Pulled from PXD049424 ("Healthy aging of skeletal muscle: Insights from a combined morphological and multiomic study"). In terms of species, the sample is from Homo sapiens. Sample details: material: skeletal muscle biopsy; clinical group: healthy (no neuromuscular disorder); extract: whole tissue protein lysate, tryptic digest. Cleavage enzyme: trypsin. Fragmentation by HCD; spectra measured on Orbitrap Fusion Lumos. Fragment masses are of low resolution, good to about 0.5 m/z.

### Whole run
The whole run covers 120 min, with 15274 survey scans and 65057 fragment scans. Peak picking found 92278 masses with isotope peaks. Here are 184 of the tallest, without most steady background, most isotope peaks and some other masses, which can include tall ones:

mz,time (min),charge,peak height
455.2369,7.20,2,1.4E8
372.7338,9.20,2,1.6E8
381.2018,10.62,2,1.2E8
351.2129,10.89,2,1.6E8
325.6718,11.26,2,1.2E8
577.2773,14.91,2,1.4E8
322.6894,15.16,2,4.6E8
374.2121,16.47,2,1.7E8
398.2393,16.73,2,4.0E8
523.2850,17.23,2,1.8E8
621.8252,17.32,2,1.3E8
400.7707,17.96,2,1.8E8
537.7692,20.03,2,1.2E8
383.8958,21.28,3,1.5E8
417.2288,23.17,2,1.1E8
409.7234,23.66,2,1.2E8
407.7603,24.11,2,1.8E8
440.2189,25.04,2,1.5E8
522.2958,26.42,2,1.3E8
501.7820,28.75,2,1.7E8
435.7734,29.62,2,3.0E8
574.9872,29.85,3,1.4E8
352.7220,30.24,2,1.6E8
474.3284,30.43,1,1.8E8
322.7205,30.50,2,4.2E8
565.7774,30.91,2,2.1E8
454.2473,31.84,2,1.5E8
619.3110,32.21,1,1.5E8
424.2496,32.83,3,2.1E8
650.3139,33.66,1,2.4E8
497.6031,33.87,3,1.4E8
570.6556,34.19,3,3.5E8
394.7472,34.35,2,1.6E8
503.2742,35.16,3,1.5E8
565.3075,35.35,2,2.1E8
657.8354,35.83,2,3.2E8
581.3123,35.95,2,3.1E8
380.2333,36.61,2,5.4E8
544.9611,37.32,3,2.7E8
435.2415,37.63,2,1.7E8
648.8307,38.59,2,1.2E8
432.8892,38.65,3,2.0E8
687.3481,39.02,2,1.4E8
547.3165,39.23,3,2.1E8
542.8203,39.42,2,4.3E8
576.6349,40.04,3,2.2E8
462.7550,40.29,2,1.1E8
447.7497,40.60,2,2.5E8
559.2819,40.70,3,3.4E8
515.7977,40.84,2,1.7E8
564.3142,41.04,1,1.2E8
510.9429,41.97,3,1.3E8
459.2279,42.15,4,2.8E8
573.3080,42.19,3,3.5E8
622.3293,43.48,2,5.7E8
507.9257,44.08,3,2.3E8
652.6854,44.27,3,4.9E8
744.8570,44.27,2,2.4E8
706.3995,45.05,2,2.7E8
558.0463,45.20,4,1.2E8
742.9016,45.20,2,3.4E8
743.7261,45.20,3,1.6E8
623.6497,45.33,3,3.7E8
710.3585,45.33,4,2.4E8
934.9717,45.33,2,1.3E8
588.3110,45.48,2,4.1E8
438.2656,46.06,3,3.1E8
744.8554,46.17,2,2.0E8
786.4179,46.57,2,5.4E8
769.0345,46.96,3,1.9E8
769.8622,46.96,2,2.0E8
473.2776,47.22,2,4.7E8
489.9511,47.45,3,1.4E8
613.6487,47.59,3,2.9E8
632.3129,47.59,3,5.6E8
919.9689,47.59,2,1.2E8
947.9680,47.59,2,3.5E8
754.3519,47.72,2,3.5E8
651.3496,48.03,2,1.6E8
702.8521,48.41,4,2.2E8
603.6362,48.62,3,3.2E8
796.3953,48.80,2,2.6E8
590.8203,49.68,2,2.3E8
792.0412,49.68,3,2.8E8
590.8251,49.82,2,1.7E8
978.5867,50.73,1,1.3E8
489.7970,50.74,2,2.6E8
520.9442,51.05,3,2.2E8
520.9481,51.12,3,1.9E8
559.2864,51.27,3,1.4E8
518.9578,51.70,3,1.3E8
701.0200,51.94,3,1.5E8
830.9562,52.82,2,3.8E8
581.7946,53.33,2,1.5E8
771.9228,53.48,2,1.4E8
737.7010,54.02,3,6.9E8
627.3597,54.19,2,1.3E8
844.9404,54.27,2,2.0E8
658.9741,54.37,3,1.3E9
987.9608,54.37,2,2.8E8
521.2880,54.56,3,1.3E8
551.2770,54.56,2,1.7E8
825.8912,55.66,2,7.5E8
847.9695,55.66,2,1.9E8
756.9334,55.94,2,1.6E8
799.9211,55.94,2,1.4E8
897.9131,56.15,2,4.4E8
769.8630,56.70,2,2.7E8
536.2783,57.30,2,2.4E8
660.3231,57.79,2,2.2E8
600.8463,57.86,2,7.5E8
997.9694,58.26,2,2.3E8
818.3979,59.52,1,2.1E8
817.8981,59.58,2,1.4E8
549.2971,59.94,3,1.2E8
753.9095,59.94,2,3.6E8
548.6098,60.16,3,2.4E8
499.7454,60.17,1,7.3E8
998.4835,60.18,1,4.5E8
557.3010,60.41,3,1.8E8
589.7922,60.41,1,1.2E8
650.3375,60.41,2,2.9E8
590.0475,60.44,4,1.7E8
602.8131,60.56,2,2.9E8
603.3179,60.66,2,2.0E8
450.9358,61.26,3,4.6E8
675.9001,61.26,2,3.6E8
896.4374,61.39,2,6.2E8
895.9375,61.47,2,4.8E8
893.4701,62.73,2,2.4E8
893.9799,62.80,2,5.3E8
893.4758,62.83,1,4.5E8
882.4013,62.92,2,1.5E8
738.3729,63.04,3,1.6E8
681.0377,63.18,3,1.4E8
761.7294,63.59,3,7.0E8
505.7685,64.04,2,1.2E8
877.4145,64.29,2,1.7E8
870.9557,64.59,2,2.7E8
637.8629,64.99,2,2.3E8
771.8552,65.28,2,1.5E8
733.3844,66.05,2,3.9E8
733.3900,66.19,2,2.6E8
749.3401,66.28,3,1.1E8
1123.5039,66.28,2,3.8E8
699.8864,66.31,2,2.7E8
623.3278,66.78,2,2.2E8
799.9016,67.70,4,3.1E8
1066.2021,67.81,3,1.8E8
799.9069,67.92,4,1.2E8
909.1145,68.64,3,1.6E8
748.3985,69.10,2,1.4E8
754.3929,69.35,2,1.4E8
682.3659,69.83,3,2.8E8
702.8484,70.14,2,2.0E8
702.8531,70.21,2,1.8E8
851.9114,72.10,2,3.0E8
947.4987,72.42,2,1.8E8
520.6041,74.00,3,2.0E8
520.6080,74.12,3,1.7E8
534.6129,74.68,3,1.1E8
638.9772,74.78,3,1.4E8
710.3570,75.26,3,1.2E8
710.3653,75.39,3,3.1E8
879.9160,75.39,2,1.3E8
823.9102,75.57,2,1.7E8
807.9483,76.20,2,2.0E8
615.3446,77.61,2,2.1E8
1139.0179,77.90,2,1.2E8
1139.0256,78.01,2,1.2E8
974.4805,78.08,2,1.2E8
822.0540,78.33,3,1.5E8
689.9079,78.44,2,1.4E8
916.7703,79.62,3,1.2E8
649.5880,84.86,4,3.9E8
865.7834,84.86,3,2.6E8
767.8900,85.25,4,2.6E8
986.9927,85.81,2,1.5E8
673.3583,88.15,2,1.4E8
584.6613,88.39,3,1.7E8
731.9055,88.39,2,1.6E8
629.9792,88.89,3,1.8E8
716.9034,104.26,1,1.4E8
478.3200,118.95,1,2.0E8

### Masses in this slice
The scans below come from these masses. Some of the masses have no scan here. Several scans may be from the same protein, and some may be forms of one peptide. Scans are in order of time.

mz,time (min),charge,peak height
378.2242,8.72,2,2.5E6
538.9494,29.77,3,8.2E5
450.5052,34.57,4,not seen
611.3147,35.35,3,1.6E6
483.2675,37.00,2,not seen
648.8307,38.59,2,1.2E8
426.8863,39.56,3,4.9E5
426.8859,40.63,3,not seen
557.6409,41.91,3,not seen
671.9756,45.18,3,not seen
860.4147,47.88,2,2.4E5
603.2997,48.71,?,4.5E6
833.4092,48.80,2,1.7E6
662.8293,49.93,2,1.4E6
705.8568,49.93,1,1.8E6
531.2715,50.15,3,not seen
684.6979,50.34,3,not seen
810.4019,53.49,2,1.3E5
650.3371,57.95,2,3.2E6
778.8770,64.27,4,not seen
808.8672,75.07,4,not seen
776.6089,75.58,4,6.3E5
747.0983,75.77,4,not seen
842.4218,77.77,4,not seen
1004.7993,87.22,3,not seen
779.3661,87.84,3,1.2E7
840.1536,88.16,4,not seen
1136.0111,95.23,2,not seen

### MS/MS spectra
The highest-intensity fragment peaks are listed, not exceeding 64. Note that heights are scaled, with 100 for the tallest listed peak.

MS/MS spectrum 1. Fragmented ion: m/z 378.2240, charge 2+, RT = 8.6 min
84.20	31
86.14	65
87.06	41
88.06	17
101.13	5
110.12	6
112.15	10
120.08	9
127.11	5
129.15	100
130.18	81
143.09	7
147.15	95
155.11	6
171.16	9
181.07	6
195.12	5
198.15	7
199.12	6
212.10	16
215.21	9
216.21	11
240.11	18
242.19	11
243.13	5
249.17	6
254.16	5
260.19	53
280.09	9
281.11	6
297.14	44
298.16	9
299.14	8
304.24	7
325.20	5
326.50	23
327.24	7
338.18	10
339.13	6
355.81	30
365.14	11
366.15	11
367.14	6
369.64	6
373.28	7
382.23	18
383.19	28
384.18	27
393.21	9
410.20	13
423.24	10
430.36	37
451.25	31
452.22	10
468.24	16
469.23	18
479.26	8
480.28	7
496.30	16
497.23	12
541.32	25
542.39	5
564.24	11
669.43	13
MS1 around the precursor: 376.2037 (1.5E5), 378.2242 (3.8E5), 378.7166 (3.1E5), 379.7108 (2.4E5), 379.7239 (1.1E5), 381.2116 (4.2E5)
Explained peaks: y1 at 147.15 | y2 at 260.19 | y3 at 373.28 | y4 at 430.36 | b2 at 198.15 | b4 at 383.19 | b5 at 496.30 | y1-H2O at 129.15 | y2-H2O at 242.19 | b2-NH3 at 181.07 | b4-H2O at 365.14 | b4-NH3 at 366.15 | b5-NH3 at 479.26 | a5 at 468.24 | imm(L/I) at 86.14
Candidate: NT[-18.0106]QGILK
Match probability: 85%
Competing matches: -

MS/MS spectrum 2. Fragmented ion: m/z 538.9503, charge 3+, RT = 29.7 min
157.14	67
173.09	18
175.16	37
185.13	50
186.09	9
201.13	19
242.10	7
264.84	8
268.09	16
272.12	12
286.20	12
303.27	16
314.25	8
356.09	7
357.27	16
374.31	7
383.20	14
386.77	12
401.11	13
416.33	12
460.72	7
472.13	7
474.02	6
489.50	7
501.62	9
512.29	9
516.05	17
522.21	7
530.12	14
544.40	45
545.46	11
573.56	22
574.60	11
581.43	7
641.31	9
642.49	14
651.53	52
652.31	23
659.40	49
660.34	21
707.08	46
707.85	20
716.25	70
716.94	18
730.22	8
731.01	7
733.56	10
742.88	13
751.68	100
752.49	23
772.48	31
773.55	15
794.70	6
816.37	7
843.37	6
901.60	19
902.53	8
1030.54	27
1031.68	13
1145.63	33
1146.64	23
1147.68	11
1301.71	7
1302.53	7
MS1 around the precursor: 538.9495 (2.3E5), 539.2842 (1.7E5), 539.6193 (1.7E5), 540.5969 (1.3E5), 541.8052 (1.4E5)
Explained peaks: y1 at 175.16 | y2 at 303.27 | y3 at 416.33 | y4 at 544.40 | y5 at 659.40 | y6 at 772.48 | y6++ at 386.77 | y7 at 901.60 | y8 at 1030.54 | y8++ at 516.05 | y9 at 1145.63 | y9++ at 573.56 | y10 at 1301.71 | y10++ at 651.53 | y11++ at 716.25 | y12++ at 751.68 | y12+++ at 501.62 | b2 at 185.13 | b3 at 314.25 | b7 at 843.37 | y5-H2O at 641.31 | y11-H2O++ at 707.08 | a2 or y1-H2O at 157.14 | a3 or y2-NH3 at 286.20 | y10-H2O++ or y5-NH3 at 642.49 | y4 iso1 at 545.46 | y5 iso1 at 660.34 | y6 iso1 at 773.55 | y7 iso1 at 902.53 | y8 iso1 at 1031.68 | y9 iso1 at 1146.64 | y10 iso1 at 1302.53
Candidate: IAEK[+27.9949]DEEIDQLKR
Match probability: 45%
Competing matches: IAEK[+27.9949]DEELDQLKR, probability 45%
The sequence fits with Ile and with Leu.

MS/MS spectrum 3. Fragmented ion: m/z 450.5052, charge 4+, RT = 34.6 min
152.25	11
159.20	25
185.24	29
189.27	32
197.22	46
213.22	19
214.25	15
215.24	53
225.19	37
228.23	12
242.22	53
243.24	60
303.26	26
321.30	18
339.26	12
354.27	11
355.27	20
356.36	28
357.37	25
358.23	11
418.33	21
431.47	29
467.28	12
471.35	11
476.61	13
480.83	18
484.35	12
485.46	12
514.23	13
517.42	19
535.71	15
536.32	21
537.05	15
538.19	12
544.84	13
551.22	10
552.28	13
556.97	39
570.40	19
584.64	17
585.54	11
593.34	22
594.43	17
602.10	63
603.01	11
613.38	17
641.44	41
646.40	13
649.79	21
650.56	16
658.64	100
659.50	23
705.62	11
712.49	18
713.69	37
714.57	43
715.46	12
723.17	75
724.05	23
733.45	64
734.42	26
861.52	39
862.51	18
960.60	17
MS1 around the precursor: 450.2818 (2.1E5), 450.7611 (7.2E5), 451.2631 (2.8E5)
Explained peaks: y2 at 303.26 | y2++ at 152.25 | y3 at 418.33 | y4 at 517.42 | y5 at 646.40 | y6 at 733.45 | y7 at 861.52 | y7++ at 431.47 | y8 at 960.60 | y8++ at 480.83 | y9++ at 544.84 | y10++ at 602.10 | y11++ at 658.64 | y12++ at 723.17 | b2 at 242.22 | b3 at 355.27 | b4 at 484.35 | b2-NH3 at 225.19 | b4-NH3 at 467.28 | y6 iso1 at 734.42 | y7 iso1 at 862.51
Candidate: IQLELNQVKSEVDRK
Match probability: 99%
Competing matches: -

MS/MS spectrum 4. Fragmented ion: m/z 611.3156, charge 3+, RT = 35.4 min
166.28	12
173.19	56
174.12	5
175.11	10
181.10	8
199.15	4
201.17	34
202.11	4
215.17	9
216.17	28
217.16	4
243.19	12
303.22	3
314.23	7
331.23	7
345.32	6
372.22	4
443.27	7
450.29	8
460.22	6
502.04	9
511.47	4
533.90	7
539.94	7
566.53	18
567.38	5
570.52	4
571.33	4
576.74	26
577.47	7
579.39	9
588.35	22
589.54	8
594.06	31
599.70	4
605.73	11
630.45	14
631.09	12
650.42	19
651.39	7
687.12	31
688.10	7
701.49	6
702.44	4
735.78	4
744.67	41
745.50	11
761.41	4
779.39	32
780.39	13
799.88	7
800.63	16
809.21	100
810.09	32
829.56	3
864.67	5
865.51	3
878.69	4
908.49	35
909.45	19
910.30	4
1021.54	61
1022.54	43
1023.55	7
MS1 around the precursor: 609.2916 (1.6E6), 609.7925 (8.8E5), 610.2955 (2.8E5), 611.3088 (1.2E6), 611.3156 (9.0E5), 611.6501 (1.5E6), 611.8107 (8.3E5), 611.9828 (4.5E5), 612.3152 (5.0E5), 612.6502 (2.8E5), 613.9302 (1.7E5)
Explained peaks: y1 at 175.11 | y2 at 331.23 | y2++ at 166.28 | y6 at 761.41 | y8++ at 502.04 | y9++ at 566.53 | y10++ at 630.45 | y12++ at 744.67 | y13++ at 809.21 | b2 at 216.17 | b3 at 345.32 | b3++ at 173.19 | b6 at 701.49 | b14++ at 829.56 | y2-NH3 at 314.23 | b2-NH3 at 199.15 | y11++ or b12++ at 687.12 | parent-H2O+++ at 605.73
Candidate: SQEDLKEQLAMVERR
Match probability: 99%
Competing matches: -

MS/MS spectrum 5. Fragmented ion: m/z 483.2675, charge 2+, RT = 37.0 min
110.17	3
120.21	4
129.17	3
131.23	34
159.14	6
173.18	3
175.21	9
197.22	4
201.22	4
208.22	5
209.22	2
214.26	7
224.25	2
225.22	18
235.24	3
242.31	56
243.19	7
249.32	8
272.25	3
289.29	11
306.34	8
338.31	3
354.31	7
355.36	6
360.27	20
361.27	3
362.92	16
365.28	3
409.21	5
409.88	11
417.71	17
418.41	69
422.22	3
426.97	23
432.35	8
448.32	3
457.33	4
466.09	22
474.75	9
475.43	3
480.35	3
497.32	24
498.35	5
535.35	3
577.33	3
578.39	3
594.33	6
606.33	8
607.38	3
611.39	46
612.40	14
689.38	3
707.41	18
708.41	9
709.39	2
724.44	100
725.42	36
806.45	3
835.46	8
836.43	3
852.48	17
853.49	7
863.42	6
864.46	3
Explained peaks: y1 at 175.21 | y2 at 289.29 | y3 at 360.27 | y4 at 497.32 | y5 at 611.39 | y6 at 724.44 | y6++ at 362.92 | y7 at 852.48 | y7++ at 426.97 | b2 at 242.31 | b5 at 606.33 | y2-NH3 at 272.25 | y4-NH3 at 480.35 | y5-NH3 at 594.33 | y6-NH3 at 707.41 | y7-NH3 at 835.46 | b2-H2O at 224.25 | b2-NH3 at 225.22 | b3-NH3 at 338.31 | a2 at 214.26 | a5 at 578.39 | imm(H) at 110.17 | y3 iso1 at 361.27 | y4 iso1 at 498.35 | b5 iso1 at 607.38 | y5 iso1 at 612.40 | y6-NH3 iso1 at 708.41 | y6 iso1 at 725.42 | y7-NH3 iso1 at 836.43 | y7 iso1 at 853.49
Candidate: IQLNHANR
Match probability: 99%
Competing matches: -

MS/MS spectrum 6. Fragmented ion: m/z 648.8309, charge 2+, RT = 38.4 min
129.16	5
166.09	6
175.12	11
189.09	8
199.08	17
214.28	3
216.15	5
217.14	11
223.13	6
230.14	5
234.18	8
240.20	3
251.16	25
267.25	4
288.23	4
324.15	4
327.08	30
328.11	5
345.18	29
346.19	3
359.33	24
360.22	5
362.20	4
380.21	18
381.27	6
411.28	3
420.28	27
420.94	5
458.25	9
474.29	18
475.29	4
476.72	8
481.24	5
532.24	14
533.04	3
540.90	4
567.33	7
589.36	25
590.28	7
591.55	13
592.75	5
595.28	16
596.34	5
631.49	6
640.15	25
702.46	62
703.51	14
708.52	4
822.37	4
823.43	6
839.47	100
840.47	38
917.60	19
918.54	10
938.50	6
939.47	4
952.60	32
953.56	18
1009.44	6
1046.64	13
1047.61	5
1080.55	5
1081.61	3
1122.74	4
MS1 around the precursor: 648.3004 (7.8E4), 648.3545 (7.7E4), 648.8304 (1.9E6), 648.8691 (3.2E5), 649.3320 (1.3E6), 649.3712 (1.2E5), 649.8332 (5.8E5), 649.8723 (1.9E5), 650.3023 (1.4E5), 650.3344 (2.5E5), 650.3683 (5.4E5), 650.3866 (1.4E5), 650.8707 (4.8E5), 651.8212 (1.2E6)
Explained peaks: y1 at 175.12 | y2 at 288.23 | y3 at 359.33 | y4 at 474.29 | y5 at 589.36 | y6 at 702.46 | y7 at 839.47 | y7++ at 420.28 | y8 at 952.60 | y8++ at 476.72 | y9 at 1080.55 | y9++ at 540.90 | y10++ at 591.55 | b2 at 217.14 | b3 at 345.18 | b4 at 458.25 | b5 at 595.28 | b6 at 708.52 | b7 at 823.43 | b8 at 938.50 | b9 at 1009.44 | y7-NH3 at 822.37 | b2-H2O at 199.08 | b3-H2O at 327.08 | a2 at 189.09 | a5 at 567.33 | parent-H2O++ at 640.15 | y3 iso1 at 360.22 | y4 iso1 at 475.29 | y5 iso1 at 590.28 | b5 iso1 at 596.34 | y6 iso1 at 703.51 | y7 iso1 at 840.47 | b8 iso1 at 939.47 | y8 iso1 at 953.56 | y9 iso1 at 1081.61
Candidate: DTQIHLDDALR
Match probability: 35%
Competing matches: DTQLHLDDALR, probability 30%; DTQLHLDDAIR, probability 30%
The sequence fits with Ile and with Leu.

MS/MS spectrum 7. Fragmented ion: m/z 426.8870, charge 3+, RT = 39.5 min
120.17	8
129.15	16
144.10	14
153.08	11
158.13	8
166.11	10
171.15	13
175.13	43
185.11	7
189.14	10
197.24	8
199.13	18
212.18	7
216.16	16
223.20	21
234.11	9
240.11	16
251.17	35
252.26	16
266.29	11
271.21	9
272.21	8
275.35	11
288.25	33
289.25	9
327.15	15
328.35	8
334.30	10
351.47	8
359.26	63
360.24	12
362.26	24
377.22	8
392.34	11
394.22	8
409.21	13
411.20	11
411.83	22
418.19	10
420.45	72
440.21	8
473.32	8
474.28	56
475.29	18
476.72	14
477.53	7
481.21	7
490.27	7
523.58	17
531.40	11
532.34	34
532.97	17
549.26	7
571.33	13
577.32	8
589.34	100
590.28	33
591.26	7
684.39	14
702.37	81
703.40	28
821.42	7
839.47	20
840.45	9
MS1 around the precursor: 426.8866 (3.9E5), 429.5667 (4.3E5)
Explained peaks: y1 at 175.13 | y2 at 288.25 | y3 at 359.26 | y4 at 474.28 | y5 at 589.34 | y6 at 702.37 | y7 at 839.47 | y7++ at 420.45 | y8++ at 476.72 | b2 at 199.13 | b3 at 327.15 | b4 at 440.21 | b5 at 577.32 | y1-NH3 at 158.13 | y2-NH3 at 271.21 | y5-H2O at 571.33 | y7-H2O at 821.42 | b7-H2O++ at 394.22 | a2 at 171.15 | y3 iso1 at 360.24 | y4 iso1 at 475.29 | y5 iso1 at 590.28 | y6 iso1 at 703.40 | y7 iso1 at 840.45
Candidate: D[-18.0106]TQIHLDDALR
Match probability: 30%
Competing matches: D[-18.0106]TQLHLDDALR, probability 30%; D[-18.0106]TQLHLDDAIR, probability 30%
The sequence fits with Ile and with Leu.

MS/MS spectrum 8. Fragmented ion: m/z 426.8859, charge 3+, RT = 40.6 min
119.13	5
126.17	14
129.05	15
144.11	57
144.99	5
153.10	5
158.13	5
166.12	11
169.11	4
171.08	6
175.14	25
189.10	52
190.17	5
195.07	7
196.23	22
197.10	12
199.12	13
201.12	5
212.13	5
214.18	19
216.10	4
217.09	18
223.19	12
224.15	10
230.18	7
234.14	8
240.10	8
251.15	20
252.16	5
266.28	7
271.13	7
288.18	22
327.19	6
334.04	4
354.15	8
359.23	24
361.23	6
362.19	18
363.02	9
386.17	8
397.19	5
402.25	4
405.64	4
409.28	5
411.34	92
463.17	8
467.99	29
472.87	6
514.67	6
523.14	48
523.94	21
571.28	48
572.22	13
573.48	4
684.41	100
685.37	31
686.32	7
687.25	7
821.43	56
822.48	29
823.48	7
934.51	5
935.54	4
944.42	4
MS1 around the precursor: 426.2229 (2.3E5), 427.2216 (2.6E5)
Explained peaks: y1 at 175.14 | y2 at 288.18 | y3 at 359.23 | y5 at 571.28 | y6 at 684.41 | y7 at 821.43 | y7++ at 411.34 | y8 at 934.51 | y8++ at 467.99 | b2 at 217.09 | y1-NH3 at 158.13 | b2-H2O at 199.12 | b3-H2O at 327.19 | a2 at 189.10 | y5 iso1 at 572.22 | y6 iso1 at 685.37 | y7 iso1 at 822.48
Candidate: DTQIHLDD[-18.0106]ALR
Match probability: 25%
Competing matches: DTQLHLDD[-18.0106]ALR, probability 25%; DTQLHLDD[-18.0106]AIR, probability 25%; DTQIHLD[-18.0106]DALR, probability 10%

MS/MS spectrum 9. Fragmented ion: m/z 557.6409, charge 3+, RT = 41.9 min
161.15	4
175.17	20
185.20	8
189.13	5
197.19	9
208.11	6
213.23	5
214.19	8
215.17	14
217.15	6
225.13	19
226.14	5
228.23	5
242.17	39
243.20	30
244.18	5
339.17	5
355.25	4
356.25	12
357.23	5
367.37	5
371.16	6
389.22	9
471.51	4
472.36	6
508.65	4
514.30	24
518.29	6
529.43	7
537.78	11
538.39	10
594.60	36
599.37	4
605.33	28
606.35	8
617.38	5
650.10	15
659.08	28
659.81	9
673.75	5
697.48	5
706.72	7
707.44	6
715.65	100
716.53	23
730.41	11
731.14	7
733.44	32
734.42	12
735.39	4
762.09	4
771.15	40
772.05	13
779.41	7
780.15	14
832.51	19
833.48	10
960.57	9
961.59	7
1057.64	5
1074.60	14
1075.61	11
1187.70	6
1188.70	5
Relative to scan 3, the neutral mass is about 128.09 Da lighter. Shared peaks include scan 3's b2 and b3. Moved by the same mass: that scan's y2 to 175.17 (y1 here), y4 to 389.22 (y3 here), y5 to 518.29 (y4 here), y6 to 605.33 (y5 here), y7 to 733.44 (y6 here).
Explained peaks: y1 at 175.17 | y3 at 389.22 | y4 at 518.29 | y5 at 605.33 | y6 at 733.44 | y6++ at 367.37 | y7 at 832.51 | y8 at 960.57 | y9 at 1074.60 | y9++ at 537.78 | y10 at 1187.70 | y10++ at 594.60 | y11++ at 659.08 | y12++ at 715.65 | y13++ at 779.41 | b2 at 242.17 | b3 at 355.25 | b6++ at 356.25 | y3-H2O at 371.16 | y11-H2O++ at 650.10 | b2-NH3 at 225.13 | a2 at 214.19 | y5 iso1 at 606.35 | y6 iso1 at 734.42 | y7 iso1 at 833.48 | y8 iso1 at 961.59 | y9 iso1 at 1075.61 | y10 iso1 at 1188.70
Candidate: IQLELNQVKSEVDR
Match probability: 99%
Competing matches: -

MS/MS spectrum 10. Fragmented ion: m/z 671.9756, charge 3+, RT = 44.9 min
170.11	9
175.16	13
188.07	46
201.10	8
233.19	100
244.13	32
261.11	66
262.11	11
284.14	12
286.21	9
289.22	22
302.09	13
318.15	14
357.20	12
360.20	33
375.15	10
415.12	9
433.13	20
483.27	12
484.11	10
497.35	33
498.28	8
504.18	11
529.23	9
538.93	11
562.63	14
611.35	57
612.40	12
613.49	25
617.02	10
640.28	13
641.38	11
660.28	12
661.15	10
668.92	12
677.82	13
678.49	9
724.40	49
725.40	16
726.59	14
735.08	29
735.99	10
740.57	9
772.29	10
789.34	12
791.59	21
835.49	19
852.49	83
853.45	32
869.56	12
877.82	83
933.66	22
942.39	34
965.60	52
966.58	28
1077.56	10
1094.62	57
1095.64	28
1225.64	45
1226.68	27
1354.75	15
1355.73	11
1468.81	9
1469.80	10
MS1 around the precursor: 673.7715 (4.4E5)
Against scan 5, this peptide measures about 1048.38 Da heavier. The peaks in common include scan 5's y1, y2, y3, y4, y5, y6 and y7.
Explained peaks: y1 at 175.16 | y2 at 289.22 | y3 at 360.20 | y4 at 497.35 | y5 at 611.35 | y6 at 724.40 | y7 at 852.49 | y8 at 965.60 | y8++ at 483.27 | y9 at 1094.62 | y10 at 1225.64 | y10++ at 613.49 | y11 at 1354.75 | y11++ at 677.82 | y12 at 1468.81 | y12++ at 735.08 | y13++ at 791.59 | y15++ at 877.82 | y16++ at 942.39 | b2 at 261.11 | b3 at 318.15 | b4 at 433.13 | b6 at 660.28 | b7 at 789.34 | y7-NH3 at 835.49 | y9-NH3 at 1077.56 | y9-H2O++ at 538.93 | y11-H2O++ at 668.92 | b4-H2O at 415.12 | b7-NH3 at 772.29 | a2 at 233.19 | y4 iso1 at 498.28 | y5 iso1 at 612.40 | y6 iso1 at 725.40 | y7 iso1 at 853.45 | y8 iso1 at 966.58 | y9 iso1 at 1095.64 | y10 iso1 at 1226.68 | y11 iso1 at 1355.73 | y12 iso1 at 1469.80
Candidate: MEGDLNEMEIQLNHANR
Match probability: 99%
Competing matches: -

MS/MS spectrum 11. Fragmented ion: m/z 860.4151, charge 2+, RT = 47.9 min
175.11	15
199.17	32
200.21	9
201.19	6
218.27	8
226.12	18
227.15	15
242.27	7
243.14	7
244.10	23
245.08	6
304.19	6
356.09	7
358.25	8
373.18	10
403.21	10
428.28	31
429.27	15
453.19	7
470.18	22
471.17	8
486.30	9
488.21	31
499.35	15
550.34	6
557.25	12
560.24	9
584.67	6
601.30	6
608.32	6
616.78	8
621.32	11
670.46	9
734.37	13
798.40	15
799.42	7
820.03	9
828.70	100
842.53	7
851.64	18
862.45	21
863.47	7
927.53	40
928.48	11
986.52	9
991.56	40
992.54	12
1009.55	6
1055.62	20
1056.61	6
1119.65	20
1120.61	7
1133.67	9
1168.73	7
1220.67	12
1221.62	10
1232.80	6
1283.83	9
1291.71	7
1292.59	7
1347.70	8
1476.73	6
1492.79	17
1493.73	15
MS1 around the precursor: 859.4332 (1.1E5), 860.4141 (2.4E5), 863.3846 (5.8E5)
Explained peaks: y1 at 175.11 | y2 at 304.19 | y3 at 403.21 | y4 at 550.34 | y5 at 621.32 | y6 at 734.37 | y7 at 862.45 | y8 at 991.56 | y9 at 1119.65 | y9++ at 560.24 | y10 at 1232.80 | y10++ at 616.78 | y11 at 1347.70 | y12 at 1476.73 | b2 at 244.10 | b3 at 373.18 | b4 at 488.21 | b5 at 601.30 | b8 at 986.52 | b2-H2O at 226.12 | b3-NH3 at 356.09 | b4-H2O at 470.18 | parent-H2O++ at 851.64 | y7 iso1 at 863.47 | y8 iso1 at 992.54 | y9 iso1 at 1120.61
Candidate: [+27.9949]-SQEDLKEQLAM[+15.9949]VER
Match probability: 65%
Competing matches: S[+27.9949]QEDLKEQLAM[+15.9949]VER, probability 15%
The peaks do not settle the modification site.

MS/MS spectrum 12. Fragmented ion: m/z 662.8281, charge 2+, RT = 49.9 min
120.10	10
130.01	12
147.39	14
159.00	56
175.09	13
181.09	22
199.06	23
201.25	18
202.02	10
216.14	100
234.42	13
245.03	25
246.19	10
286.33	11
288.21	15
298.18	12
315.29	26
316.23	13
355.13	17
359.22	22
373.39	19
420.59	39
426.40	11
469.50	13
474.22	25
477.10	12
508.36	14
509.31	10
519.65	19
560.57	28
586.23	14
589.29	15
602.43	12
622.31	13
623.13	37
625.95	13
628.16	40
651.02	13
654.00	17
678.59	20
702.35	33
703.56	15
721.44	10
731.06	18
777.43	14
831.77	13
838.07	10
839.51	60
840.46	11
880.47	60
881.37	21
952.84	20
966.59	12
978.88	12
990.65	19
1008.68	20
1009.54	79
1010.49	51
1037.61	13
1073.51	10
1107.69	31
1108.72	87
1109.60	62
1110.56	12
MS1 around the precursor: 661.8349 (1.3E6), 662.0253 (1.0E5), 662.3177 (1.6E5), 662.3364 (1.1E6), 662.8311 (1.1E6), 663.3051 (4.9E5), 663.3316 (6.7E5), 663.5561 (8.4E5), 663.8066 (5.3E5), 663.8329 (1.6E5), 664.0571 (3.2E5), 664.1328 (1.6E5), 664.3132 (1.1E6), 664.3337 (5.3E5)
Explained peaks: y1 at 175.09 | y2 at 288.21 | y3 at 359.22 | y4 at 474.22 | y5 at 589.29 | y6 at 702.35 | y7 at 839.51 | y7++ at 420.59 | b2 at 245.03 | b5 at 623.13 | b3-H2O at 355.13 | parent-H2O++ at 654.00 | y7 iso1 at 840.46
Candidate: [+27.9949]-DTQIHLDDALR
Match probability: 25%
Competing matches: [+27.9949]-DTQLHLDDALR, probability 25%; [+27.9949]-DTQLHLDDAIR, probability 25%; DT[+27.9949]QIHLDDALR, probability 10%

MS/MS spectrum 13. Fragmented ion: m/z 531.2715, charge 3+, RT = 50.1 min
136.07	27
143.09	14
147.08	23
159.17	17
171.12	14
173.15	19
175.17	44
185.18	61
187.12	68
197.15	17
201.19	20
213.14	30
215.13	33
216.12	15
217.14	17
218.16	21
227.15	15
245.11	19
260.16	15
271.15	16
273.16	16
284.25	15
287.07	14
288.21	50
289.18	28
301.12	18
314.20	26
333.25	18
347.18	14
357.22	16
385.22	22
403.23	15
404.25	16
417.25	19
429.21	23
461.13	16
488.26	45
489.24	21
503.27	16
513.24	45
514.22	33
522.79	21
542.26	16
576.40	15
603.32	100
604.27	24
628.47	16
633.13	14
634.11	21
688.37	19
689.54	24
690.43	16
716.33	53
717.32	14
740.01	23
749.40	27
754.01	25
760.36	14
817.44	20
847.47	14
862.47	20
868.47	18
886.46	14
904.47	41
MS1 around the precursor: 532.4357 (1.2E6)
Explained peaks: y1 at 175.17 | y2 at 288.21 | y3 at 417.25 | y4 at 488.26 | y5 at 603.32 | y6 at 716.33 | y7 at 817.44 | y8 at 904.47 | y13++ at 740.01 | b2 at 213.14 | b4 at 429.21 | b4++ at 215.13 | b6 at 688.37 | y2-NH3 at 271.15 | b5-H2O at 542.26 | a2 at 185.18 | a3 at 314.20 | y5 iso1 at 604.27 | y6 iso1 at 717.32
Candidate: IVESMQSTLDAEIR
Match probability: 95%
Competing matches: -

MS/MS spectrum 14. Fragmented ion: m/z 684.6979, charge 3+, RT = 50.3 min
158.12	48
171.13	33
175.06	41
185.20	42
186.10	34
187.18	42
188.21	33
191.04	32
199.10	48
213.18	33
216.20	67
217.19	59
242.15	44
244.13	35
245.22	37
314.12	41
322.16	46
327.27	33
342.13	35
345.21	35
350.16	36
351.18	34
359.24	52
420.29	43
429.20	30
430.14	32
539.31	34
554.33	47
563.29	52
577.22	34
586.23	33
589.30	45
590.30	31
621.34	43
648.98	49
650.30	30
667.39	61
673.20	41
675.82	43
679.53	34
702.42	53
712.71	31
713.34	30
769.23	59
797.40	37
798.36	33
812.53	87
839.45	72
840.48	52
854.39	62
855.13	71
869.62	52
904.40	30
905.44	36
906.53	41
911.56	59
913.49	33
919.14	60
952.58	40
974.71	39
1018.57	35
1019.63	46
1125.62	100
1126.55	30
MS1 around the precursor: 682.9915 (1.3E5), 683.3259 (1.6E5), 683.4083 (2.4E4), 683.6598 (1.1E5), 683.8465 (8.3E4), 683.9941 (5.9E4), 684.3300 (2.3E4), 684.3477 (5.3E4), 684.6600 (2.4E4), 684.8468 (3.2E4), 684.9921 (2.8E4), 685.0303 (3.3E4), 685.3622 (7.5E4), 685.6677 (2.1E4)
Explained peaks: y1 at 175.06 | y3 at 359.24 | y5 at 589.30 | y6 at 702.42 | y7 at 839.45 | y8 at 952.58 | y11++ at 648.98 | y12++ at 713.34 | y15++ at 854.39 | y16++ at 919.14 | b2 at 216.20 | b3 at 345.21 | b12++ at 675.82
Candidate: NTQ[+0.9840]GILKDTQIHLDDALR
Match probability: 35%
Competing matches: NTQ[+0.9840]GILKDTQLHLDDAIR, probability 35%; N[+0.9840]TQGILKDTQIHLDDALR, probability 25%

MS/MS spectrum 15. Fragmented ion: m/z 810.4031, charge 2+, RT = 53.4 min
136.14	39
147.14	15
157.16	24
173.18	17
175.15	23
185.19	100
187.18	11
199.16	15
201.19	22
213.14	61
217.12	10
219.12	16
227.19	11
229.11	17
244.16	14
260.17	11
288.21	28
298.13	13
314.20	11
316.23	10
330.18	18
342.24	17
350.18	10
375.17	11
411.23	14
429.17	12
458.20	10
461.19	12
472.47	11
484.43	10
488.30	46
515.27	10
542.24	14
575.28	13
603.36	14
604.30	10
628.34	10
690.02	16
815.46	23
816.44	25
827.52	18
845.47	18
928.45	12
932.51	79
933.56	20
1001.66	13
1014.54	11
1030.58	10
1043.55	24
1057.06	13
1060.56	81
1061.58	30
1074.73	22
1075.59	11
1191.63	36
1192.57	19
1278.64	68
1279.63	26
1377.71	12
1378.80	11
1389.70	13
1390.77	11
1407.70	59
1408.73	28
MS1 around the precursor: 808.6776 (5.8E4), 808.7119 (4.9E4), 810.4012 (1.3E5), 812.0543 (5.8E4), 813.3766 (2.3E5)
Relative to scan 13, the neutral mass is about 28.00 Da heavier. Shared peaks include scan 13's b2, b4, y1, y2, y4 and y5. Moved by the same mass: scan 13's y7 to 845.47, y8 to 932.51.
Explained peaks: y1 at 175.15 | y2 at 288.21 | y4 at 488.30 | y5 at 603.36 | y7 at 845.47 | y8 at 932.51 | y9 at 1060.56 | y10 at 1191.63 | y11 at 1278.64 | y12 at 1407.70 | b2 at 213.14 | b3 at 342.24 | b4 at 429.17 | y1-H2O at 157.16 | y9-NH3 at 1043.55 | y12-H2O at 1389.70 | b4-H2O at 411.23 | b5-H2O at 542.24 | a2 at 185.19 | a3 at 314.20 | y8 iso1 at 933.56 | y9 iso1 at 1061.58 | y10 iso1 at 1192.57 | y11 iso1 at 1279.63 | y12-H2O iso1 at 1390.77 | y12 iso1 at 1408.73
Candidate: IVESMQST[+27.9949]LDAEIR
Match probability: 85%
Competing matches: -

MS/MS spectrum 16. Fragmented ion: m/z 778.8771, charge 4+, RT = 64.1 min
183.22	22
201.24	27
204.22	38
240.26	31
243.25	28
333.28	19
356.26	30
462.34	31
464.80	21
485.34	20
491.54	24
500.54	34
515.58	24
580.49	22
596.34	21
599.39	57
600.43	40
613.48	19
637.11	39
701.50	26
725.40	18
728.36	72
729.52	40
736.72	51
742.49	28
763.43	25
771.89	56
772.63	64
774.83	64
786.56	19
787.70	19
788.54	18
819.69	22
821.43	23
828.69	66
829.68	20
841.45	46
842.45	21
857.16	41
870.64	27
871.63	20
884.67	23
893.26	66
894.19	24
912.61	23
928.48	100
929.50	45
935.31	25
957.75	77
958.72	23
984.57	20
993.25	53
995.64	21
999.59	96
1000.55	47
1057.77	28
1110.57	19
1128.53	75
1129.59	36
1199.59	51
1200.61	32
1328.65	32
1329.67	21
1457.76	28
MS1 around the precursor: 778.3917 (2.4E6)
Explained peaks: y2 at 204.22 | y3 at 333.28 | y4 at 462.34 | y5 at 599.39 | y6 at 728.36 | y7 at 841.45 | y8 at 928.48 | y8++ at 464.80 | y9 at 999.59 | y9++ at 500.54 | y10 at 1128.53 | y11 at 1199.59 | y12 at 1328.65 | y13 at 1457.76 | y15++ at 821.43 | y16++ at 857.16 | y26+++ at 995.64 | b3 at 356.26 | b4 at 485.34 | b4++ at 243.25 | b5 at 613.48 | b6 at 742.49 | b7 at 870.64 | b9++ at 580.49 | b10++ at 637.11 | b12++ at 736.72 | b13++ at 771.89 | b14++ at 828.69 | b15++ at 893.26 | b16++ at 957.75 | b17++ at 993.25 | b18++ at 1057.77 | y10-H2O at 1110.57 | b5-NH3 at 596.34 | b6-NH3 at 725.40 | b14-H2O++ at 819.69 | y7 iso1 at 842.45 | y8 iso1 at 929.50 | y9 iso1 at 1000.55 | y10 iso1 at 1129.59 | y11 iso1 at 1200.61 | y12 iso1 at 1329.67
Candidate: KQVEQEKC[+57.0215]ELQAALEEAEASLEHEEGK
Match probability: 50%
Competing matches: KQVEQEKC[+57.0215]EIQAALEEAEASLEHEEGK, probability 50%
The sequence fits with Ile and with Leu.

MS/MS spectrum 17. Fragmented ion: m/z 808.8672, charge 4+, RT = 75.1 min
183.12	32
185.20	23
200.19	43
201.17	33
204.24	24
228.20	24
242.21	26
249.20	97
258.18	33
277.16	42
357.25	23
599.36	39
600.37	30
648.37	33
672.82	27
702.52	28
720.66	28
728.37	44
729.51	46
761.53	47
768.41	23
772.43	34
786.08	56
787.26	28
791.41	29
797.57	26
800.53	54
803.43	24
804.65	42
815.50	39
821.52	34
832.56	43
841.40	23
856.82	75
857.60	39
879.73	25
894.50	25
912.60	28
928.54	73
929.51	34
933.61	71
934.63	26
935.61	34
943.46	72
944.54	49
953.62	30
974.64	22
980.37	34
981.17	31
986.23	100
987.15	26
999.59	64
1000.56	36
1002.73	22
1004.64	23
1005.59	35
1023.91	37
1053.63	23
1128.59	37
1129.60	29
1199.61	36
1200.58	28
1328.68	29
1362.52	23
Explained peaks: no assignments
Candidate: no confident match

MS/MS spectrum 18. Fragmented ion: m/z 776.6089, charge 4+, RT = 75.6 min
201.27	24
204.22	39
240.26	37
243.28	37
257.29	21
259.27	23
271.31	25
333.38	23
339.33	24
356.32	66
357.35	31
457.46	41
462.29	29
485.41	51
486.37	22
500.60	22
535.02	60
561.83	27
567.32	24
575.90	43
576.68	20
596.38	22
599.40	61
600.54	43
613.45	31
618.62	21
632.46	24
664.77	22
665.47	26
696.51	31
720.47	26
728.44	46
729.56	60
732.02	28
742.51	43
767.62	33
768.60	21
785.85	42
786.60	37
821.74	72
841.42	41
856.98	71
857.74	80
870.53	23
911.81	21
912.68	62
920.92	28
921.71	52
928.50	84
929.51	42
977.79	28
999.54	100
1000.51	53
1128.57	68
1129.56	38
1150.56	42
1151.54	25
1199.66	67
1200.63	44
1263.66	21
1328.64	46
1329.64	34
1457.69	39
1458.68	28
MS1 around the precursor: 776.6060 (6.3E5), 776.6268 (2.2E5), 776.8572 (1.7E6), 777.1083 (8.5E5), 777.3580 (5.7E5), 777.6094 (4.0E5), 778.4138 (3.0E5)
Explained peaks: y2 at 204.22 | y3 at 333.38 | y4 at 462.29 | y5 at 599.40 | y6 at 728.44 | y7 at 841.42 | y8 at 928.50 | y9 at 999.54 | y9++ at 500.60 | y10 at 1128.57 | y11 at 1199.66 | y12 at 1328.64 | y13 at 1457.69 | y13++ at 729.56 | y14++ at 785.85 | y15++ at 821.74 | y16++ at 856.98 | y17++ at 920.92 | y18++ at 977.79 | b2 at 257.29 | b3 at 356.32 | b4 at 485.41 | b4++ at 243.28 | b5 at 613.45 | b6 at 742.51 | b7 at 870.53 | b9 at 1150.56 | b9++ at 575.90 | b10 at 1263.66 | b10++ at 632.46 | b11++ at 696.51 | b12++ at 732.02 | b13++ at 767.62 | b2-NH3 at 240.26 | b3-NH3 at 339.33 | b5-NH3 at 596.38 | b4 iso1 at 486.37 | y8 iso1 at 929.51 | y9 iso1 at 1000.51 | y10 iso1 at 1129.56 | b9 iso1 at 1151.54 | y11 iso1 at 1200.63 | y12 iso1 at 1329.64 | y13 iso1 at 1458.68
Candidate: KQVEQEKC[+47.9847]ELQAALEEAEASLEHEEGK
Match probability: 45%
Competing matches: KQVEQEKC[+47.9847]EIQAALEEAEASLEHEEGK, probability 45%
The sequence fits with Ile and with Leu.

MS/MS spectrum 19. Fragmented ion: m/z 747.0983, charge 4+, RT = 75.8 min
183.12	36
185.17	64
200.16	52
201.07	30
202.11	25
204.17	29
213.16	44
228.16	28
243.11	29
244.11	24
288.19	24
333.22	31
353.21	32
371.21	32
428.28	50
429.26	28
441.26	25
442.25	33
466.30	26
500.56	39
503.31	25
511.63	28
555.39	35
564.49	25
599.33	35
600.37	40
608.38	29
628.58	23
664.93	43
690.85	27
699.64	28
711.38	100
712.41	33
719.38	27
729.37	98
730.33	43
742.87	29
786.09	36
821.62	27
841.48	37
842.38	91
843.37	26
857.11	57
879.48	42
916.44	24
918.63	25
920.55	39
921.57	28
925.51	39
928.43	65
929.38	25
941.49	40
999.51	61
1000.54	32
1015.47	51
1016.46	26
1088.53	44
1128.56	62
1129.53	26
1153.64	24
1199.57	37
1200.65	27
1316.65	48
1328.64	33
Explained peaks: y2 at 204.17 | y3 at 333.22 | y5 at 599.33 | y7 at 841.48 | y8 at 928.43 | y9 at 999.51 | y10 at 1128.56 | y11 at 1199.57 | y11++ at 600.37 | y12 at 1328.64 | y12++ at 664.93 | y13++ at 729.37 | y14++ at 786.09 | y15++ at 821.62 | y16++ at 857.11 | b2 at 228.16 | b22+++ at 842.38 | b8-NH3 at 1015.47 | a2 at 200.16 | y9 iso1 at 1000.54 | b8-NH3 iso1 at 1016.46 | y11 iso1 at 1200.65
Candidate: QVEQ[+0.9840]EKC[+57.0215]ELQAALEEAEASLEHEEGK
Match probability: 25%
Competing matches: QVEQEKC[+57.0215]ELQ[+0.9840]AALEEAEASLEHEEGK, probability 25%; QVEQEKC[+57.0215]EIQ[+0.9840]AALEEAEASLEHEEGK, probability 25%; QVEQEKC[+57.0215]ELQAALEEAEASLEHEEGK with an M+1 precursor, probability 15%

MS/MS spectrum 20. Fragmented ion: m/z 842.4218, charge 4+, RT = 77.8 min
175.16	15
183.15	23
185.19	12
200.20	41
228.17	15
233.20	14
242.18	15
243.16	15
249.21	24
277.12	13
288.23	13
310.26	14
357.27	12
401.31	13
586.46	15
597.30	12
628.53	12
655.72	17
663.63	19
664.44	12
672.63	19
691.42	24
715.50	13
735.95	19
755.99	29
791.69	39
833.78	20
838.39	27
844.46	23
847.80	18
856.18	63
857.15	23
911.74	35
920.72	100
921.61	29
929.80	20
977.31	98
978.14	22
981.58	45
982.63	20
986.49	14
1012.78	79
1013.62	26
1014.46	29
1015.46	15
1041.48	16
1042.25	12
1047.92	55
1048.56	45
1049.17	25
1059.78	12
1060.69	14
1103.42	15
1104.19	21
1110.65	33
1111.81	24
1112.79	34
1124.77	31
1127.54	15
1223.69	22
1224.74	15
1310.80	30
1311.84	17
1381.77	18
Explained peaks: y1 at 175.16 | y2 at 288.23 | y3 at 401.31 | y5 at 586.46 | y6 at 715.50 | y7 at 844.46 | y8 at 981.58 | y9 at 1110.65 | y10 at 1223.69 | y11 at 1310.80 | y12 at 1381.77 | y12++ at 691.42 | y14++ at 791.69 | y15++ at 856.18 | y16++ at 920.72 | y17++ at 977.31 | y18++ at 1012.78 | y19++ at 1047.92 | b2 at 228.17 | b3 at 357.27 | b11++ at 672.63 | y16-H2O++ at 911.74 | b5-NH3 at 597.30 | b8-NH3 at 1014.46 | b9-NH3 at 1127.54 | a2 at 200.20 | y8 iso1 at 982.63 | b8-NH3 iso1 at 1015.46 | y9 iso1 at 1111.81 | y10 iso1 at 1224.74 | y11 iso1 at 1311.84
Candidate: QVEQEKC[+57.0215]ELQAALEEAEASLEHEEGKILR
Match probability: 50%
Competing matches: QVEQEKC[+57.0215]EIQAALEEAEASLEHEEGKILR, probability 50%
The sequence fits with Ile and with Leu.

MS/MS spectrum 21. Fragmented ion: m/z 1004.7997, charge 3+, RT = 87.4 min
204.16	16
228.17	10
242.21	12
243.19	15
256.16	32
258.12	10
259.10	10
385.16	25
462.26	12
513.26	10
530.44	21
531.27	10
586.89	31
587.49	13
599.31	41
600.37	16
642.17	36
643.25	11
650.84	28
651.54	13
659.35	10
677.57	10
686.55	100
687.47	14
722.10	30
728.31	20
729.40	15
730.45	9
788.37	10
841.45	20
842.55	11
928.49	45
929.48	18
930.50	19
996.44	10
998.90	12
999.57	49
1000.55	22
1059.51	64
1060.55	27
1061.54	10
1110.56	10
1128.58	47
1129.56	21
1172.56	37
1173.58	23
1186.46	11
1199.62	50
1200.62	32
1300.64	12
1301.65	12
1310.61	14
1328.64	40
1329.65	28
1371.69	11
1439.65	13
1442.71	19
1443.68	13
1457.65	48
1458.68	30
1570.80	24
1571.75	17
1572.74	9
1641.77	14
Explained peaks: y2 at 204.16 | y4 at 462.26 | y5 at 599.31 | y6 at 728.31 | y7 at 841.45 | y8 at 928.49 | y9 at 999.57 | y10 at 1128.58 | y11 at 1199.62 | y12 at 1328.64 | y13 at 1457.65 | y14 at 1570.80 | y15 at 1641.77 | y21++ at 1186.46 | b2 at 256.16 | b3 at 385.16 | b4 at 513.26 | b5 at 642.17 | b7 at 930.50 | b8 at 1059.51 | b8++ at 530.44 | b9 at 1172.56 | b9++ at 586.89 | b10 at 1300.64 | b10++ at 650.84 | b11 at 1371.69 | b11++ at 686.55 | b12 at 1442.71 | b12++ at 722.10 | y10-H2O at 1110.56 | y12-H2O at 1310.61 | y13-H2O at 1439.65 | a2 at 228.17 | y5 iso1 at 600.37 | b5 iso1 at 643.25 | y7 iso1 at 842.55 | y8 iso1 at 929.48 | y9 iso1 at 1000.55 | b8 iso1 at 1060.55 | y10 iso1 at 1129.56 | b9 iso1 at 1173.58 | y11 iso1 at 1200.62 | b10 iso1 at 1301.65 | y12 iso1 at 1329.65 | b12 iso1 at 1443.68 | y13 iso1 at 1458.68 | y14 iso1 at 1571.75
Candidate: [+27.9949]-QVEQEKC[+57.0215]ELQAALEEAEASLEHEEGK
Match probability: 45%
Competing matches: [+27.9949]-QVEQEKC[+57.0215]EIQAALEEAEASLEHEEGK, probability 45%
The sequence fits with Ile and with Leu.

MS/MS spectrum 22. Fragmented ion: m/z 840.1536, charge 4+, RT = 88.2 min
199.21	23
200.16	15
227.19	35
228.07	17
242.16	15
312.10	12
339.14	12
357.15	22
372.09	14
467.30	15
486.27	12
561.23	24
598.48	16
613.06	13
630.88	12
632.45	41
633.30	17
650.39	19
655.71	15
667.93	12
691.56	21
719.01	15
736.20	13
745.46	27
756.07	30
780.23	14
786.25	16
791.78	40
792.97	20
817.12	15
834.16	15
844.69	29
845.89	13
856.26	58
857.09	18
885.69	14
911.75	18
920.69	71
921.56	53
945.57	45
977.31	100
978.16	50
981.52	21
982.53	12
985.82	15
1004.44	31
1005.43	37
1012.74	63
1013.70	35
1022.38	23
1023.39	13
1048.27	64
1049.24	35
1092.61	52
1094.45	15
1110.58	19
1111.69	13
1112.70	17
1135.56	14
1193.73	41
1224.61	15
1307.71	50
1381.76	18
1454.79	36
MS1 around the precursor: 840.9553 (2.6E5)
Explained peaks: y7 at 844.69 | y8 at 981.52 | y9 at 1110.58 | y12 at 1381.76 | y12++ at 691.56 | y13++ at 756.07 | y14++ at 791.78 | y15++ at 856.26 | y16++ at 920.69 | y17++ at 977.31 | y18++ at 1012.74 | y19++ at 1048.27 | b3 at 357.15 | b6++ at 372.09 | b8 at 1022.38 | b9 at 1135.56 | b10++ at 632.45 | b11++ at 667.93 | b3-H2O at 339.14 | b4-H2O at 467.30 | b8-H2O at 1004.44 | b8-NH3 at 1005.43 | y8 iso1 at 982.53 | b8 iso1 at 1023.39 | y9 iso1 at 1111.69
Candidate: QVEQEKC[+47.9847]ELQAALEEAEASLEHEEGKILR
Match probability: 45%
Competing matches: QVEQEKC[+47.9847]EIQAALEEAEASLEHEEGKILR, probability 45%
The sequence fits with Ile and with Leu.

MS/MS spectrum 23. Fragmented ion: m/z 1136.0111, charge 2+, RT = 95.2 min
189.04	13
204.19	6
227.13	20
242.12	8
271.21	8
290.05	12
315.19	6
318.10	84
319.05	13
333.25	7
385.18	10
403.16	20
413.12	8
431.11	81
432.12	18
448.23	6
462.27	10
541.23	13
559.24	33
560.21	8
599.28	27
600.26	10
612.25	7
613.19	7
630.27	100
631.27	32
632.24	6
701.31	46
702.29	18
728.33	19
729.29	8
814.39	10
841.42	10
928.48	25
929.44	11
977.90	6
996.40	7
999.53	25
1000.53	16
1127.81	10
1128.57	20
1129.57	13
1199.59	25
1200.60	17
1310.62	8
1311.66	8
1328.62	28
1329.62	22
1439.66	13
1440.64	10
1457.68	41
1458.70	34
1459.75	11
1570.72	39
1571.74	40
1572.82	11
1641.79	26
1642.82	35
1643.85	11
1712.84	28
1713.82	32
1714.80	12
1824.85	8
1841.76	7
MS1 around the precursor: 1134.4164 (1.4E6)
Explained peaks: y2 at 204.19 | y3 at 333.25 | y4 at 462.27 | y5 at 599.28 | y6 at 728.33 | y7 at 841.42 | y8 at 928.48 | y9 at 999.53 | y10 at 1128.57 | y11 at 1199.59 | y12 at 1328.62 | y13 at 1457.68 | y14 at 1570.72 | y15 at 1641.79 | y16 at 1712.84 | y18++ at 977.90 | b1 at 189.04 | b2 at 318.10 | b3 at 431.11 | b4 at 559.24 | b5 at 630.27 | b6 at 701.31 | b7 at 814.39 | y3-H2O at 315.19 | y12-H2O at 1310.62 | y13-H2O at 1439.66 | b3-H2O at 413.12 | b4-H2O at 541.23 | b5-H2O at 612.25 | a2 at 290.05 | a3 at 403.16 | parent-NH3++ at 1127.81 | b3 iso1 at 432.12 | b4 iso1 at 560.21 | y5 iso1 at 600.26 | b5 iso1 at 631.27 | b6 iso1 at 702.29 | y6 iso1 at 729.29 | y8 iso1 at 929.44 | y9 iso1 at 1000.53 | y10 iso1 at 1129.57 | y11 iso1 at 1200.60 | y12 iso1 at 1329.62 | y13 iso1 at 1458.70 | y14 iso1 at 1571.74 | y16 iso1 at 1713.82
Candidate: [+27.9949]-C[+57.0215]ELQAALEEAEASLEHEEGK
Match probability: 45%
Competing matches: [+27.9949]-C[+57.0215]EIQAALEEAEASLEHEEGK, probability 45%
The sequence fits with Ile and with Leu.

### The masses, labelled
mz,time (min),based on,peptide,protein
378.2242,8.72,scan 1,NT[-18.0106]QGILK,MYH2 (or a close relative)
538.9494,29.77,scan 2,IAEK[+27.9949]DEEIDQLKR (I or L uncertain),MYH2 (or a close relative)
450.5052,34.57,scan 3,IQLELNQVKSEVDRK,MYH2 (or a close relative)
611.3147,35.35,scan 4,SQEDLKEQLAMVERR,MYH2 (or a close relative)
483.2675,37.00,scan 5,IQLNHANR,MYH2 (or a close relative)
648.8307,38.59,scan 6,DTQIHLDDALR (I or L uncertain),MYH2 (or a close relative)
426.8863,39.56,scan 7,D[-18.0106]TQIHLDDALR (I or L uncertain),MYH2 (or a close relative)
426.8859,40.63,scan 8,DTQIHLDD[-18.0106]ALR (site uncertain),MYH2 (or a close relative)
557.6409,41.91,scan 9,IQLELNQVKSEVDR,MYH2 (or a close relative)
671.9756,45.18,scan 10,MEGDLNEMEIQLNHANR,MYH2 (or a close relative)
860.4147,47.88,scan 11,[+27.9949]-SQEDLKEQLAM[+15.9949]VER (site uncertain),MYH2 (or a close relative)
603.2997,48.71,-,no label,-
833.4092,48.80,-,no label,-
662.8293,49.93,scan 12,[+27.9949]-DTQIHLDDALR (only a guess),"MYH2 (or a close relative), if the peptide is right"
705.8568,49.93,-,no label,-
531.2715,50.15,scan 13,IVESMQSTLDAEIR,MYH2 (or a close relative)
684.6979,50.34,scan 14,NTQ[+0.9840]GILKDTQIHLDDALR (site uncertain),MYH2 (or a close relative)
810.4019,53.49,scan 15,IVESMQST[+27.9949]LDAEIR,MYH2 (or a close relative)
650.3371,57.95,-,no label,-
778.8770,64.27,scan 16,KQVEQEKC[+57.0215]ELQAALEEAEASLEHEEGK (I or L uncertain),MYH2 (or a close relative)
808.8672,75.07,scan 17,no label,-
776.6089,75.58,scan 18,KQVEQEKC[+47.9847]ELQAALEEAEASLEHEEGK (I or L uncertain),MYH2 (or a close relative)
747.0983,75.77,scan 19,QVEQ[+0.9840]EKC[+57.0215]ELQAALEEAEASLEHEEGK (modification uncertain),MYH2 (or a close relative)
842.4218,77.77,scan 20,QVEQEKC[+57.0215]ELQAALEEAEASLEHEEGKILR (I or L uncertain),MYH2 (or a close relative)
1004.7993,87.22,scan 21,[+27.9949]-QVEQEKC[+57.0215]ELQAALEEAEASLEHEEGK (I or L uncertain),MYH2 (or a close relative)
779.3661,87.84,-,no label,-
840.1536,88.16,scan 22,QVEQEKC[+47.9847]ELQAALEEAEASLEHEEGKILR (I or L uncertain),MYH2 (or a close relative)
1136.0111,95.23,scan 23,[+27.9949]-C[+57.0215]ELQAALEEAEASLEHEEGK (I or L uncertain),MYH2 (or a close relative)

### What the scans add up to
- Scans 1, 2, 3, 4, 5, 6, 7, 8, 9, 10, 11, 13, 14, 15, 16, 18, 19, 20, 21, 22 and 23: 15 peptides of Myosin-2 (MYH2, Q9UKX2). These scans cover residues 1537-1594, 1599-1612, 1624-1640 and 1651-1683 of its 1941 residues. Each could also come from a close relative. Scan 12 may belong here too.